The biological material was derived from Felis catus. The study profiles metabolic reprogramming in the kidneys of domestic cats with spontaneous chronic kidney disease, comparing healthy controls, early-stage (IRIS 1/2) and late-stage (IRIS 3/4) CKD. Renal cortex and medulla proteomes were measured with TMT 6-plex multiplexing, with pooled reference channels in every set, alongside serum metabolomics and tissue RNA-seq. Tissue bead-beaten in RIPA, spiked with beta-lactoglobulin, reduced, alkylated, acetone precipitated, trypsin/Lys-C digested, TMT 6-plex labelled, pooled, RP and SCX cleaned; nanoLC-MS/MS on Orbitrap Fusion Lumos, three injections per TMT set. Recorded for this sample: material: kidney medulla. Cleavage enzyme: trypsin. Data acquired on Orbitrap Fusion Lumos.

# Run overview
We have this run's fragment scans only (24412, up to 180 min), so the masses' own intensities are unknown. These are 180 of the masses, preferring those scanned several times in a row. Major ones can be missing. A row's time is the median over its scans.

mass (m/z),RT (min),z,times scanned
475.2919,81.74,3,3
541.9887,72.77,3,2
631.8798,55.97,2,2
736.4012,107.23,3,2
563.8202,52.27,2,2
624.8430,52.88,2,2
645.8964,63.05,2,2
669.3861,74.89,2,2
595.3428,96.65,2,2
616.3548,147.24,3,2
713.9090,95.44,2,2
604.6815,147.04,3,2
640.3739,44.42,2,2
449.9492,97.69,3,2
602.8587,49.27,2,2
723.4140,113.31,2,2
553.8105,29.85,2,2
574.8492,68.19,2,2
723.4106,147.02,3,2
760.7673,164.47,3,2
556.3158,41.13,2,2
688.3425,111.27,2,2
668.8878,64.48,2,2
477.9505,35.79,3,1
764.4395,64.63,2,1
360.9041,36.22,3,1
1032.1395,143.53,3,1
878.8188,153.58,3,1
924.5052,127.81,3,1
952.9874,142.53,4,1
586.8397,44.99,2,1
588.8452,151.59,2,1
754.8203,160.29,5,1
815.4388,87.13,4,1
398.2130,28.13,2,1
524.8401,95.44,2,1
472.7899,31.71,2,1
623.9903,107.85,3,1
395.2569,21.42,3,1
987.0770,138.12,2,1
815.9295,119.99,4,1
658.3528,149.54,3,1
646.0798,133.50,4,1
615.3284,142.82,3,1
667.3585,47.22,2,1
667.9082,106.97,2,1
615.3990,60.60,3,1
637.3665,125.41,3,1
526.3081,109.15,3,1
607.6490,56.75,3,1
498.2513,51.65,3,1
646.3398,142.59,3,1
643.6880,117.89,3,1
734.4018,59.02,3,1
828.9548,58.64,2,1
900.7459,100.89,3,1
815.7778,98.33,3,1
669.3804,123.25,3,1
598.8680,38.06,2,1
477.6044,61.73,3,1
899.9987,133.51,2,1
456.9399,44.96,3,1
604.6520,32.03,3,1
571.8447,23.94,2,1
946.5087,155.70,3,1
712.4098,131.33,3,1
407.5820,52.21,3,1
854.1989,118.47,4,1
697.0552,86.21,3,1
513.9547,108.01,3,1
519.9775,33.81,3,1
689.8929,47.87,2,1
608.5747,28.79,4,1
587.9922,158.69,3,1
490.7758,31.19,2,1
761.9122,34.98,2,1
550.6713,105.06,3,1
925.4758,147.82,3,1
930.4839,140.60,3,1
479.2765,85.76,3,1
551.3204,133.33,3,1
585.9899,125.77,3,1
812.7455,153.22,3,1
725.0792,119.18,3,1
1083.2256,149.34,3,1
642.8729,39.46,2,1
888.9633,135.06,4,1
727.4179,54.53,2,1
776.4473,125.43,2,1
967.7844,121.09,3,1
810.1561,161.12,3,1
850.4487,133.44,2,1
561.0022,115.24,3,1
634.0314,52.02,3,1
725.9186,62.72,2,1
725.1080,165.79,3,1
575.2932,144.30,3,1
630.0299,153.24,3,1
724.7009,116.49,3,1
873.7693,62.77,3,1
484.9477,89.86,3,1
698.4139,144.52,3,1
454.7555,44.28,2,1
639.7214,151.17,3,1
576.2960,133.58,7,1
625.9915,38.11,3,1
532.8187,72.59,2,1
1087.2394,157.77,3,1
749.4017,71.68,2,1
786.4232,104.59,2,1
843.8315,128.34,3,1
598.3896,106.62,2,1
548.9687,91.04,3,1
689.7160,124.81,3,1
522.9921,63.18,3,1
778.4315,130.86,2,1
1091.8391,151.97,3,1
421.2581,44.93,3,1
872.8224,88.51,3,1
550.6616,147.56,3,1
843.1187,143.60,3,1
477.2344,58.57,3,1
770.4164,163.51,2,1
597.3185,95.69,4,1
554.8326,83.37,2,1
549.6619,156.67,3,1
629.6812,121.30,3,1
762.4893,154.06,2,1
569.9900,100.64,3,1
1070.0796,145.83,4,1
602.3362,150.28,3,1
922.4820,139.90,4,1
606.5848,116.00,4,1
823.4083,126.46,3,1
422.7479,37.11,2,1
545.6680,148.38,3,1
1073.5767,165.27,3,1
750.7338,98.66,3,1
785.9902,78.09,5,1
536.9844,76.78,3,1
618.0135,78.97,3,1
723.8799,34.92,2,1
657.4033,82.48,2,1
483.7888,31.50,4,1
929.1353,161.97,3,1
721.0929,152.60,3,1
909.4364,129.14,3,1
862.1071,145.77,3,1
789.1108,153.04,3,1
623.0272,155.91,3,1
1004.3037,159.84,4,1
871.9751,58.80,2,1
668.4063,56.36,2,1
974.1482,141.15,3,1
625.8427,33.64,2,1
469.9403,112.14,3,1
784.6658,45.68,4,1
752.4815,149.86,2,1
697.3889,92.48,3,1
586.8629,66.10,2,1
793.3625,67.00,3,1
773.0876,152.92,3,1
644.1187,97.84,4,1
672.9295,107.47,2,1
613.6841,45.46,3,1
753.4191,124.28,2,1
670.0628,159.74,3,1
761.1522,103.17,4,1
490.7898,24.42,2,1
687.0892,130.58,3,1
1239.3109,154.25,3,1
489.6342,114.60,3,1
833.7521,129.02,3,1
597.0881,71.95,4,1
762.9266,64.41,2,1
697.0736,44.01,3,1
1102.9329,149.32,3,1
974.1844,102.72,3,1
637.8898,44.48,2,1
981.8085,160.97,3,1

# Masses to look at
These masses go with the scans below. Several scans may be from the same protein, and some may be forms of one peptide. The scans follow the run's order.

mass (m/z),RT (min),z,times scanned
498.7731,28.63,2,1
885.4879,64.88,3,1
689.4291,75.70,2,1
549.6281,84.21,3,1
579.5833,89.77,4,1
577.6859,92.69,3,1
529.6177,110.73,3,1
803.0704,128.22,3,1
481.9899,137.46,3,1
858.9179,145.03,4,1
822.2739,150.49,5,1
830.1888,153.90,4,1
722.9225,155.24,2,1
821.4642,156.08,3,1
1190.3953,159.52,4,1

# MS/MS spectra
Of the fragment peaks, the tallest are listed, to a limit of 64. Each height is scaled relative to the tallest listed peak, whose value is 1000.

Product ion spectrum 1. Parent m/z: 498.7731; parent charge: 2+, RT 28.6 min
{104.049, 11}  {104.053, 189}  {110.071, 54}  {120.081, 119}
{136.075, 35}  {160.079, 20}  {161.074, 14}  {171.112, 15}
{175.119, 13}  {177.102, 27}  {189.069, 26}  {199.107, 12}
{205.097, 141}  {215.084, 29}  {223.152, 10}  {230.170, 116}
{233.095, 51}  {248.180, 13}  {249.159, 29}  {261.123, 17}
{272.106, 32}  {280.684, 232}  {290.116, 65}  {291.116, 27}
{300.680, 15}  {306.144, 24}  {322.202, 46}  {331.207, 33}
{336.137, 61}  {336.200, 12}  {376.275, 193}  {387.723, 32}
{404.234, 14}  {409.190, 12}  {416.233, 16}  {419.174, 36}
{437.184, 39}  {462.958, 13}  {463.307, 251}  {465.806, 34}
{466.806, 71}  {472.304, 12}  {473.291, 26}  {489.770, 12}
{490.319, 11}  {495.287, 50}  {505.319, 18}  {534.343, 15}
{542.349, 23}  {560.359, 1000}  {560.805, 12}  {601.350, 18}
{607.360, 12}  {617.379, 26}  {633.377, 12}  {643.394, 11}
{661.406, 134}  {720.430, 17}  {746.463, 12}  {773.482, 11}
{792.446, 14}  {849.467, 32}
Peak annotations: nothing assigned
Putative peptide: no reliable match

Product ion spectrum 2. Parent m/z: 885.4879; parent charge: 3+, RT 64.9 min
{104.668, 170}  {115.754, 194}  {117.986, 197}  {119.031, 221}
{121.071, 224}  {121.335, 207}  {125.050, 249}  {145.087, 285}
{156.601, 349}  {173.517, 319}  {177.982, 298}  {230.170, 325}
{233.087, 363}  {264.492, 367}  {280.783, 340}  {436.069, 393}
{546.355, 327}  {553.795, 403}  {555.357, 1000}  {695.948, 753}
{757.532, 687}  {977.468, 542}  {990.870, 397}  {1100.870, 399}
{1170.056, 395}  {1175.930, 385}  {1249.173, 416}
Peak annotations:
mz,ion
977.468,y9
757.532,b3
555.357,b7++
695.948,b10++
546.355,b7-H2O++
230.170,tag ion
Putative peptide: [+229.1629]-GLK[+229.1629]PPSAPLAASEVTNSNSAER
Est. probability: 0.60
Lower-ranked matches: anything else (confidence 0.40)
From: LEM domain-containing protein (LEMD3, A0ABI7Y1F9), if the peptide is right

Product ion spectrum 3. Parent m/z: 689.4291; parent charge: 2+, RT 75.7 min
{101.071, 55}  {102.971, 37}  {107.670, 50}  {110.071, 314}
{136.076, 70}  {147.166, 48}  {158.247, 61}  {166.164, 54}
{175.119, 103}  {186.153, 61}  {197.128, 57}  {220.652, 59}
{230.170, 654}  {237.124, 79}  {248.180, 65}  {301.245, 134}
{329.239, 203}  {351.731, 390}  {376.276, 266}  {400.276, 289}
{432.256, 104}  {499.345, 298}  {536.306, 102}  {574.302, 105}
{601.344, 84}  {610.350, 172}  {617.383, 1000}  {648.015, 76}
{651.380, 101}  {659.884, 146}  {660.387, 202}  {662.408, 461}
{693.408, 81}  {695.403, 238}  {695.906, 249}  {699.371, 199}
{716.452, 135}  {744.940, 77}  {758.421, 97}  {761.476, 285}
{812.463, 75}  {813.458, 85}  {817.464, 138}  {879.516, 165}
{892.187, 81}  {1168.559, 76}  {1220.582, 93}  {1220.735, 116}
Peak annotations:
mz,ion
376.276,y1
617.383,y4
716.452,y5
879.516,y6
329.239,b1
400.276,b2
499.345,b3
662.408,b4
761.476,b5
301.245,a1
197.128,VP internal
136.076,imm Y
230.170,tag ion
Putative peptide: [+229.1629]-VAVYVPGSK[+229.1629]
Est. probability: 0.99
From: Eukaryotic translation initiation factor 2A (EIF2A, A0ABI7WQC4)

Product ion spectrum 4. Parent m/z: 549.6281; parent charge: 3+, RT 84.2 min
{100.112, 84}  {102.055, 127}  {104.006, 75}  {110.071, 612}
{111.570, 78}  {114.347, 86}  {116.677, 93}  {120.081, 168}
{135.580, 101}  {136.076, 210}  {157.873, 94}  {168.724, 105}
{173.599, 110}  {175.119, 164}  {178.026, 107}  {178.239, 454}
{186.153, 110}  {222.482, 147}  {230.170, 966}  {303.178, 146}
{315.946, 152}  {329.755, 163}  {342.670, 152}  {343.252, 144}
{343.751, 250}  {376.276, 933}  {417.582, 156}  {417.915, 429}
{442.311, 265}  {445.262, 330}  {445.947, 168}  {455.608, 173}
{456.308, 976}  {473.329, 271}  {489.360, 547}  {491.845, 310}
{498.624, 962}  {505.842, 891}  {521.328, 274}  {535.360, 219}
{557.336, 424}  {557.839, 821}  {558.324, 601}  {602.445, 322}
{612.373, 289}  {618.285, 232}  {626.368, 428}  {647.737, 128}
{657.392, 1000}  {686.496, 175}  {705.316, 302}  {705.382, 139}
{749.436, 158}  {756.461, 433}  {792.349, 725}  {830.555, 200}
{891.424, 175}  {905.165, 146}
Peak annotations:
mz,ion
175.119,y1
303.178,y2
618.285,y5
705.316,y6
792.349,y7
891.424,y8
558.324,b3
657.392,b4
756.461,b5
102.055,imm E
230.170,tag ion
Putative peptide: [+229.1629]-WAAVVVSSGEEQR
Est. probability: 0.99
From: a variant or close relative of MHC class I antigen (FLA-I, Q95487)

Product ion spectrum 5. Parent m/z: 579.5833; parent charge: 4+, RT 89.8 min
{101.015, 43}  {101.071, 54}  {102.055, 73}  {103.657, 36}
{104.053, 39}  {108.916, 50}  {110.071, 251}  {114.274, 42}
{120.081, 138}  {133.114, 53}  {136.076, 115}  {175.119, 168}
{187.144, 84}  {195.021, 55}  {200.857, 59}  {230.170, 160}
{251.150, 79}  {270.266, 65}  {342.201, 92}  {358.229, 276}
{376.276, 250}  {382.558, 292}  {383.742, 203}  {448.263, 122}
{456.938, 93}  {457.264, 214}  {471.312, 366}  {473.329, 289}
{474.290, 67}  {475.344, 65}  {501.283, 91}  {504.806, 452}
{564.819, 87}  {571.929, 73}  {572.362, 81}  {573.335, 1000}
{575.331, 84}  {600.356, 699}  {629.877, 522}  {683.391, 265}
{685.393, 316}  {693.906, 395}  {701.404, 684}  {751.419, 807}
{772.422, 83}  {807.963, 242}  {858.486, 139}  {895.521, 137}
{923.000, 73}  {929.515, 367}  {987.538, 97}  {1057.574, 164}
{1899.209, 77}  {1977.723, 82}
Peak annotations:
mz,ion
175.119,y1
383.742,y4++
895.521,y5
448.263,y5++
504.806,y6++
573.335,y7++
382.558,y7+++
629.877,y8++
693.906,y9++
751.419,y10++
501.283,y10+++
807.963,y11++
858.486,y12++
923.000,y13++
358.229,b1
471.312,b2
600.356,b3
701.404,b4
929.515,b6
1057.574,b7
564.819,y7-NH3++
685.393,y9-NH3++
683.391,b4-H2O
572.362,a3
575.331,precursor-NH3++++
251.150,LH internal
457.264,LETI internal
101.071,imm Q
102.055,imm E
110.071,imm H
136.076,imm Y
230.170,tag ion
Putative peptide: [+229.1629]-QLETIDQLHLEYAK[+229.1629]R
Est. probability: 0.99
From: Actinin alpha 4 (ACTN4, A0ABI8AA22)

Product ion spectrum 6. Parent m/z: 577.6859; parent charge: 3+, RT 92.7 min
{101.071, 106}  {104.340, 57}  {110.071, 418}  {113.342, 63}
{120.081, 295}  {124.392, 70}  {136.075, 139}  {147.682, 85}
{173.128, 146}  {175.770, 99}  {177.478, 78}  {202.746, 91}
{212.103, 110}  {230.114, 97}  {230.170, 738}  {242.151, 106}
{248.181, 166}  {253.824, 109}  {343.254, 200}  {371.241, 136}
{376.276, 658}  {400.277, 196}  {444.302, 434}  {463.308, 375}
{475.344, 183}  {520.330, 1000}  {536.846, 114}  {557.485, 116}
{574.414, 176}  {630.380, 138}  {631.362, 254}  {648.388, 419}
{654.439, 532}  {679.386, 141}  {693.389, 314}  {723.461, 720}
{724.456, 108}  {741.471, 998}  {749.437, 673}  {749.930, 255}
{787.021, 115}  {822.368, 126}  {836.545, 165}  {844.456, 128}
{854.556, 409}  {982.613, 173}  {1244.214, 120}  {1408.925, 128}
Peak annotations:
mz,ion
376.276,y1
463.308,y2
520.330,y3
648.388,y4
749.437,y5
343.254,b1
444.302,b2
654.439,b4
741.471,b5
854.556,b6
982.613,b7
630.380,y4-H2O
631.362,y4-NH3
723.461,b5-H2O
836.545,b6-H2O
212.103,QT-H2O internal
230.114,QT internal
242.151,LQ internal
101.071,imm Q
230.170,tag ion
Putative peptide: [+229.1629]-ITPLSLQTQGSK[+229.1629]
Est. probability: 0.99
From: FERM domain-containing protein (EPB41L2, A0ABI7X4X9)

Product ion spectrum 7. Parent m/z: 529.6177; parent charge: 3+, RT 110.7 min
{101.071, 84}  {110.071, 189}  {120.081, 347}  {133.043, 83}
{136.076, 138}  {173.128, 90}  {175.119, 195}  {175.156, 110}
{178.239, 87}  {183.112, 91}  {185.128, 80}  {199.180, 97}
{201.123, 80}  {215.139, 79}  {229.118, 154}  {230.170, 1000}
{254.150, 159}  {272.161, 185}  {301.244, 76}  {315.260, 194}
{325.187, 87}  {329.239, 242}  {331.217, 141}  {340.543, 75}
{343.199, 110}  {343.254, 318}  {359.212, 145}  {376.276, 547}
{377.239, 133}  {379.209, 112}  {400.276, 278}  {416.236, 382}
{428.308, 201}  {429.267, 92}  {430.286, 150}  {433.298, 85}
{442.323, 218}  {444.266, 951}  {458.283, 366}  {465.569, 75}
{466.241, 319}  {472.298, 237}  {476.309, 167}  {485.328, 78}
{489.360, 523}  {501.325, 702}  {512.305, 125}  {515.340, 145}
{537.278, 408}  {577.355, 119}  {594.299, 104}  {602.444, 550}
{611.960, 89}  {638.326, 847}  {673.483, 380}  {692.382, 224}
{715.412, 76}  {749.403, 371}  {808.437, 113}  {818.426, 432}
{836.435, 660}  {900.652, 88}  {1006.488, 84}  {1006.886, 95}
Peak annotations:
mz,ion
175.119,y1
379.209,y3
466.241,y4
537.278,y5
638.326,y6
377.239,b1
476.309,b2
577.355,b3
692.382,b4
749.403,b5
836.435,b6
818.426,b6-H2O
808.437,a6
120.081,imm F
230.170,tag ion
Putative peptide: [+229.1629]-FVTDGSLTASGFR
Est. probability: 0.99
From: Cubilin (CUBN, A0ABI7YTC7)

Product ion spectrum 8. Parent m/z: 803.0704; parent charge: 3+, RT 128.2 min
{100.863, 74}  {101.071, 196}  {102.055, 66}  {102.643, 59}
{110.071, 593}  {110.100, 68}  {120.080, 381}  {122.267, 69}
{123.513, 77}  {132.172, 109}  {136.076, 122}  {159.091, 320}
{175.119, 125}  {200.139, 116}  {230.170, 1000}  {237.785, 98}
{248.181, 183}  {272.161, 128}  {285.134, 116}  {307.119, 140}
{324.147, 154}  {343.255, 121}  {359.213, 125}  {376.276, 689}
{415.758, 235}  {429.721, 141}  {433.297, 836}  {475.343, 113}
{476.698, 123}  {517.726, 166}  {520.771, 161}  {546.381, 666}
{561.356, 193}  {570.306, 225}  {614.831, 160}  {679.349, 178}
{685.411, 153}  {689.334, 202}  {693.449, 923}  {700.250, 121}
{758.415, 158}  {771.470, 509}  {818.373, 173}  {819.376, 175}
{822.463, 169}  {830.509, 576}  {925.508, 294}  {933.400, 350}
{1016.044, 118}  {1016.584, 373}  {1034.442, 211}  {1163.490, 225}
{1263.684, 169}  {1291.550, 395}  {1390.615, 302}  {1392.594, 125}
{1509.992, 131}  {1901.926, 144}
Peak annotations: nothing assigned
Putative peptide: unassigned
Part of the spectrum fits: [+229.1629]-ESNEEDTEQVWHFLGK[+229.1629], 3+, precursor 802.74. Ions: y1 376.276, y2 433.297, y3 546.381, b4 689.334, y4 693.449, b5 818.373, y5 830.509, b6 933.400, y6 1016.584, b7 1034.442, b8 1163.490, b9 1291.550, b10 1390.615

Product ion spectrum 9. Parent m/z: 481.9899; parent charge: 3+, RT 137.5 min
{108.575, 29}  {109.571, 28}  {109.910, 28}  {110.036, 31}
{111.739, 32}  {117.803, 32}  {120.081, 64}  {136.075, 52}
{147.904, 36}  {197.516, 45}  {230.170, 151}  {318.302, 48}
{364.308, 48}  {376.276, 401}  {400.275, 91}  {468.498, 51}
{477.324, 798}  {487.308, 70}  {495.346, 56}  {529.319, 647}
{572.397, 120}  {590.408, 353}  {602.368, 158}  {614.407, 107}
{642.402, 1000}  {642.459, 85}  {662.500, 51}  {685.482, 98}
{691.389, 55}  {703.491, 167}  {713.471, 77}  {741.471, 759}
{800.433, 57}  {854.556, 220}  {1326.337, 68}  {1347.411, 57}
Peak annotations:
mz,ion
376.276,y1
477.324,y2
590.408,y3
703.491,y4
400.275,b2
529.319,b3
642.402,b4
741.471,b5
854.556,b6
572.397,y3-H2O
685.482,y4-H2O
614.407,a4
230.170,tag ion
Putative peptide: [+229.1629]-AVELVLLTK[+229.1629]
Est. probability: 0.99
From: Albumin domain-containing protein (LOC101095098, A0ABI7XF01)

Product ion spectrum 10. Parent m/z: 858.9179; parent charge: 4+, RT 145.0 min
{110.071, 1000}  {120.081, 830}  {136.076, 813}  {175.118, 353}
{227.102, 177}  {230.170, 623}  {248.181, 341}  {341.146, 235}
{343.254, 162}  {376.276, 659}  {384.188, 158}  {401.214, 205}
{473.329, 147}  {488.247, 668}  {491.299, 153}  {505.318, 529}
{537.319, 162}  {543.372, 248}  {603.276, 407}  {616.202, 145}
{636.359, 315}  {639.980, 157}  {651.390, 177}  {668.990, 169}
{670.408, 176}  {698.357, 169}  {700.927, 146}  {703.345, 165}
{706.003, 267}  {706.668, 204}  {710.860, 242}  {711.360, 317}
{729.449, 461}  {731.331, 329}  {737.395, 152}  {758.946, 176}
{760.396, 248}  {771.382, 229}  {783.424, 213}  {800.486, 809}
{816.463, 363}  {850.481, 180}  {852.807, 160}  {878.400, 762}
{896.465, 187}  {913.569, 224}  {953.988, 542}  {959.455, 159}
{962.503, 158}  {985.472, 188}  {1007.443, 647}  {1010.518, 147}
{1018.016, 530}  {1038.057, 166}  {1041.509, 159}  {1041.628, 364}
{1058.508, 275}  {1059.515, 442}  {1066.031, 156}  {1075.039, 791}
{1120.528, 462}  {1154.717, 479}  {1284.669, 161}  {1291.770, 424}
Peak annotations:
mz,ion
175.118,y1
401.214,y3
488.247,y4
603.276,y5
731.331,y6
878.400,y7
1007.443,y8
1120.528,y9
343.254,b1
543.372,b3
729.449,b4
800.486,b5
913.569,b6
1041.628,b7
1154.717,b8
1291.770,b9
758.946,b11++
816.463,b12++
953.988,b14++
1018.016,b15++
1075.039,b16++
384.188,y3-NH3
1066.031,b16-H2O++
227.102,PE internal
341.146,PQD internal
616.202,PQDC[+57.0215]D internal
110.071,imm H
120.081,imm F
136.076,imm Y
230.170,tag ion
Putative peptide: [+229.1629]-ITVWALQLHPQDC[+57.0215]DQNYLEFQDSPER via the M+1 peak
Est. probability: 0.99
From: Cubilin (CUBN, A0ABI7YTC7)

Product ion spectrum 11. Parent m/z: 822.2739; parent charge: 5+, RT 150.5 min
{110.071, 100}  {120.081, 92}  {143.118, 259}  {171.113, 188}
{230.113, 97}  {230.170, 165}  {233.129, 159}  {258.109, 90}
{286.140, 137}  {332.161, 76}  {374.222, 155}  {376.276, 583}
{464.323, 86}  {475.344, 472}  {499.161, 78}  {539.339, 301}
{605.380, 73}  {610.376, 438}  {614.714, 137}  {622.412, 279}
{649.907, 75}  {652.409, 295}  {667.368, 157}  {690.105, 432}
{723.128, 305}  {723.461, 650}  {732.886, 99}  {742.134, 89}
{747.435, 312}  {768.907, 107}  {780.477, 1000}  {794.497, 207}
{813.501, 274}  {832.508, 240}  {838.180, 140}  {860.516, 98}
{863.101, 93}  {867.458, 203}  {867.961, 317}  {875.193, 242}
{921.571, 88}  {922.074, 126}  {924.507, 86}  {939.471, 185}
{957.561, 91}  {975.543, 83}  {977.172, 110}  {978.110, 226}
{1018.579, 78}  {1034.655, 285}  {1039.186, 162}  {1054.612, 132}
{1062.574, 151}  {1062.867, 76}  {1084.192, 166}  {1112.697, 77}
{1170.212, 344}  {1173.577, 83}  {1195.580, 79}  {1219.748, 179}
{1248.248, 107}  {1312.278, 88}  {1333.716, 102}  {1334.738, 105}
Peak annotations:
mz,ion
376.276,y1
475.344,y2
622.412,y3
723.461,y4
794.497,y5
957.561,y6
1054.612,y7
464.323,b4++
649.907,b7++
921.571,b10++
614.714,b10+++
978.110,b11++
652.409,b11+++
1034.655,b12++
690.105,b12+++
1084.192,b13++
723.128,b13+++
1112.697,b14++
742.134,b14+++
1170.212,b15++
780.477,b15+++
1219.748,b16++
813.501,b16+++
1248.248,b17++
832.508,b17+++
1312.278,b18++
875.193,b18+++
1018.579,b22+++
230.113,QT internal
332.161,PYA internal
120.081,imm F
230.170,tag ion
922.074,b10++ isotope
Putative peptide: [+229.1629]-K[+229.1629]NIILEEGK[+229.1629]EILVGDVGQTVDDPYATFVK[+229.1629]
Est. probability: 0.99
From: ADF-H domain-containing protein (MANF, A0ABI7ZQ15)

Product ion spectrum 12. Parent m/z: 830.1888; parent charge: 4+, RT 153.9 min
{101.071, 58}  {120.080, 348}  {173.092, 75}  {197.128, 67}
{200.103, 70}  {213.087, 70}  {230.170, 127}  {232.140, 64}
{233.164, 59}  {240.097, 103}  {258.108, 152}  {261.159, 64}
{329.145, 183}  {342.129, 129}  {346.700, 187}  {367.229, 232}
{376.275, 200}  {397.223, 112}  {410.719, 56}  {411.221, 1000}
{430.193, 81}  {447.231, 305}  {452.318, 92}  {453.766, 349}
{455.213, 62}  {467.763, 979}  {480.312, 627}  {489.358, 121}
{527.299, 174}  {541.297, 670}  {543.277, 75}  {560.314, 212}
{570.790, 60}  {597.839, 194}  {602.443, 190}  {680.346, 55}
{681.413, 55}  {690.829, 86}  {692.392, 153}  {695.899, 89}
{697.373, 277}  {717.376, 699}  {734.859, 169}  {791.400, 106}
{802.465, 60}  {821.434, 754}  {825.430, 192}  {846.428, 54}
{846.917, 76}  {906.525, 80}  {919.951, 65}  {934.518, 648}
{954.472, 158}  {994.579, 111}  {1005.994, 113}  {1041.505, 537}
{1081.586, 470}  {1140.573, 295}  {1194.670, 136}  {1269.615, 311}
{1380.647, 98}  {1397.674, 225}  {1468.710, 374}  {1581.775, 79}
Peak annotations:
mz,ion
232.140,y2
447.231,y4
560.314,y5
697.373,y6
825.430,y7
954.472,y8
1041.505,y9
1140.573,y10
570.790,y10++
1269.615,y11
1397.674,y12
1468.710,y13
734.859,y13++
791.400,y14++
919.951,y16++
1005.994,y18++
367.229,b1
480.312,b2
692.392,b4
346.700,b4++
821.434,b5
411.221,b5++
934.518,b6
467.763,b6++
1081.586,b7
541.297,b7++
1194.670,b8
597.839,b8++
680.346,y6-NH3
1380.647,y12-NH3
690.829,y12-NH3++
846.428,y15-H2O++
846.917,y15-NH3++
695.899,b10-H2O++
452.318,a2
906.525,a6
173.092,TA internal
200.103,AQ internal
213.087,PD internal
233.164,IF-CO internal
240.097,EQ-H2O internal
258.108,EQ internal
261.159,IF internal
329.145,AEQ internal
342.129,PDE internal
430.193,TAEQ internal
455.213,IPDE internal
101.071,imm Q
120.080,imm F
230.170,tag ion
Putative peptide: [+229.1629]-HIPDEIFLLTAEQIAQEVSEQHLSQGR
Est. probability: 0.99
From: Malic enzyme (ME3, A0ABI7YKI8)

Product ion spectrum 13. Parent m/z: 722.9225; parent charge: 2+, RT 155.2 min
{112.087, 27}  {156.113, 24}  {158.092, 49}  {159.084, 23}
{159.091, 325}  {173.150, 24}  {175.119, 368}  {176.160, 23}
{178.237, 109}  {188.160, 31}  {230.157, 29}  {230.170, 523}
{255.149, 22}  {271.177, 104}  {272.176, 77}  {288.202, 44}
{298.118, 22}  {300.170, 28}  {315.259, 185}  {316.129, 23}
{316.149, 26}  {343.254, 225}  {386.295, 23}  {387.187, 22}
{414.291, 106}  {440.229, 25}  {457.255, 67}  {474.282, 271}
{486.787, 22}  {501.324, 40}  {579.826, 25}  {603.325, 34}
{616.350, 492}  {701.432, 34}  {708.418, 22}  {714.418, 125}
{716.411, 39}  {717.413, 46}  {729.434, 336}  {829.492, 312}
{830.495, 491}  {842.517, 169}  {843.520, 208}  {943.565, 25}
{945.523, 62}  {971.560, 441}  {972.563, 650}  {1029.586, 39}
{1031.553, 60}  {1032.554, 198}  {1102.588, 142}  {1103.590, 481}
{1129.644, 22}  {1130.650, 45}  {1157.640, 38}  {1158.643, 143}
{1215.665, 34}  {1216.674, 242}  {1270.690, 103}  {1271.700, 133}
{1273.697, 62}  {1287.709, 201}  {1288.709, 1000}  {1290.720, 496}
Peak annotations:
mz,ion
175.119,y1
288.202,y2
474.282,y3
603.325,y4
716.411,y5
829.492,y6
1031.553,y8
1102.588,y9
343.254,b1
414.291,b2
501.324,b3
616.350,b4
729.434,b5
842.517,b6
971.560,b7
1157.640,b8
158.092,y1-NH3
271.177,y2-NH3
457.255,y3-NH3
315.259,a1
386.295,a2
943.565,a7
1129.644,a8
272.176,WI-CO internal
298.118,EW-H2O internal
300.170,WI internal
316.129,EW internal
316.149,SDL internal
387.187,ASDL internal
112.087,imm R-NH3
159.091,imm W
230.170,tag ion
Putative peptide: [+229.1629]-LASDLLEWIR
Est. probability: 0.99
From: Actinin alpha 4 (ACTN4, A0ABI8AA22)

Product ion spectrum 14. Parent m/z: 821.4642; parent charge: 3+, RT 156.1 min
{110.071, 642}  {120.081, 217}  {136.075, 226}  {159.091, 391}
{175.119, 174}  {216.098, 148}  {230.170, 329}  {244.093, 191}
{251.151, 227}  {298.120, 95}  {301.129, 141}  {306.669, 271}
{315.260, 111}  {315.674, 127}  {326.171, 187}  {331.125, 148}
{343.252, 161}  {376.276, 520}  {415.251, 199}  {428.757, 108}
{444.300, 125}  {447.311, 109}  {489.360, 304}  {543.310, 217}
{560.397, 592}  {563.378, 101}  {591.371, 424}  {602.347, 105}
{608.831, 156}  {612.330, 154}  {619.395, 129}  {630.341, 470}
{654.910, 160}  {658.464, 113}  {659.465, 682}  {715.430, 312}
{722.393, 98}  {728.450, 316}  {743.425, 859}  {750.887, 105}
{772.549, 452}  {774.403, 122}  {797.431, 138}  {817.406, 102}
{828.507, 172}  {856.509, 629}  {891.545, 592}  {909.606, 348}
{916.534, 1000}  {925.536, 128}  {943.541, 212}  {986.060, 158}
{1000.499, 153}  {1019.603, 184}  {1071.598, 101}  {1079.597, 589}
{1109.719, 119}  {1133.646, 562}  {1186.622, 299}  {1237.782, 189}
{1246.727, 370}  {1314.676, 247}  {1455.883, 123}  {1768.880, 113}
Peak annotations:
mz,ion
175.119,y1
891.545,y7
1019.603,y8
1133.646,y9
1246.727,y10
343.252,b1
444.300,b2
591.371,b3
916.534,b6
1079.597,b7
608.831,b8++
722.393,b10++
315.260,a1
563.378,a3
326.171,PLD internal
110.071,imm H
120.081,imm F
136.075,imm Y
230.170,tag ion
Putative peptide: [+229.1629]-LTFPLDYHLNQPFIFVLR
Est. probability: 0.99
From: Pigment epithelium-derived factor (SERPINF1, Q95121, Bos taurus), a common contaminant

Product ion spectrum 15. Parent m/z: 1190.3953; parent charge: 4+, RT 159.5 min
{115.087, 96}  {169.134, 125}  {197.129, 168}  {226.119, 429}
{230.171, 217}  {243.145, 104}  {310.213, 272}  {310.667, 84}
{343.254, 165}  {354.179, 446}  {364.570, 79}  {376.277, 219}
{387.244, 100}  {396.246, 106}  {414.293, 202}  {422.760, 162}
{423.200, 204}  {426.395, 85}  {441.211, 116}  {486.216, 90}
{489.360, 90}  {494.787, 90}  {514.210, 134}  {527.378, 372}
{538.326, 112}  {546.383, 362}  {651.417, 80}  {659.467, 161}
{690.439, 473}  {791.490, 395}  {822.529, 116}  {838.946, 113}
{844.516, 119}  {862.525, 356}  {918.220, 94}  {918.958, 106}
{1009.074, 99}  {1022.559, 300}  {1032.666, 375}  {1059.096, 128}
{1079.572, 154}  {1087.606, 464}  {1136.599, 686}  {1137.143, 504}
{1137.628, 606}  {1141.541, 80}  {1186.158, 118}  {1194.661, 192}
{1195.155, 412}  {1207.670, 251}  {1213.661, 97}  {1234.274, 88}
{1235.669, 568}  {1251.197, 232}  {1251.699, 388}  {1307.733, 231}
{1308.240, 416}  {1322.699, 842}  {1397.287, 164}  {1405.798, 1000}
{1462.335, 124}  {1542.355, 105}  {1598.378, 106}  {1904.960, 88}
Peak annotations:
mz,ion
376.277,y1
489.360,y2
546.383,y3
659.467,y4
822.529,y5
1032.666,y7
1059.096,y16++
1087.606,y17++
1137.143,y18++
1194.661,y19++
1251.197,y20++
1307.733,y21++
1405.798,y23++
1462.335,y24++
1542.355,y25++
343.254,b1
414.293,b2
527.378,b3
690.439,b4
791.490,b5
862.525,b6
1022.559,b7
1079.572,b8
1136.599,b9
1235.669,b10
1322.699,b11
1397.287,y23-NH3++
844.516,b6-H2O
1207.670,a10
169.134,PV-CO internal
197.129,PV internal
226.119,PQ internal
310.213,LPV internal
354.179,PQQ internal
441.211,SPQQ internal
514.210,PQQC[+57.0215] internal
538.326,PVLLD internal
230.171,tag ion
1195.155,y19++ isotope
1251.699,y20++ isotope
1308.240,y21++ isotope
Putative peptide: [+229.1629]-LALYTAC[+57.0215]GGVSPQQC[+57.0215]LPVLLDVGTNNEELLRDPLYIGLK[+229.1629]
Est. probability: 0.99
From: Malic enzyme (ME3, A0ABI7YKI8)

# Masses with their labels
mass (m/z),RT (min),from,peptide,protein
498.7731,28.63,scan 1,no label,-
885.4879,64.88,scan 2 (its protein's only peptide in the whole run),[+229.1629]-GLK[+229.1629]PPSAPLAASEVTNSNSAER (uncertain),"LEMD3, if the peptide is right (rests on one peptide)"
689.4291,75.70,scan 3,[+229.1629]-VAVYVPGSK[+229.1629],EIF2A
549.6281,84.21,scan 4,[+229.1629]-WAAVVVSSGEEQR,a variant or close relative of FLA-I
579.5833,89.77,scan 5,[+229.1629]-QLETIDQLHLEYAK[+229.1629]R,ACTN4
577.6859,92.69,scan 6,[+229.1629]-ITPLSLQTQGSK[+229.1629],EPB41L2
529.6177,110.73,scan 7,[+229.1629]-FVTDGSLTASGFR,CUBN
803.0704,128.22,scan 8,no label,-
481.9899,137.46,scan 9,[+229.1629]-AVELVLLTK[+229.1629],Albumin domain-containing protein (A0ABI7XF01)
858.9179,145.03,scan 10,[+229.1629]-ITVWALQLHPQDC[+57.0215]DQNYLEFQDSPER via the M+1 peak,CUBN
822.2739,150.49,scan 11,[+229.1629]-K[+229.1629]NIILEEGK[+229.1629]EILVGDVGQTVDDPYATFVK[+229.1629],MANF
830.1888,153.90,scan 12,[+229.1629]-HIPDEIFLLTAEQIAQEVSEQHLSQGR,ME3
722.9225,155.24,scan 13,[+229.1629]-LASDLLEWIR,ACTN4
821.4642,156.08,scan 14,[+229.1629]-LTFPLDYHLNQPFIFVLR,"SERPINF1 of Bos taurus, a contaminant"
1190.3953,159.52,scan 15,[+229.1629]-LALYTAC[+57.0215]GGVSPQQC[+57.0215]LPVLLDVGTNNEELLRDPLYIGLK[+229.1629],ME3

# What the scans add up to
- Scans 5 and 13: 2 peptides of Actinin alpha 4 (ACTN4, A0ABI8AA22). These scans cover residues 414-423 and 635-649 of its 1078 residues.
- Scans 7 and 10: 2 peptides of Cubilin (CUBN, A0ABI7YTC7). These scans cover residues 2427-2439 and 3317-3342 of its 3620 residues.
- Scans 12 and 15: 2 peptides of Malic enzyme (ME3, A0ABI7YKI8). These scans cover residues 307-345 and 605-631 of its 702 residues.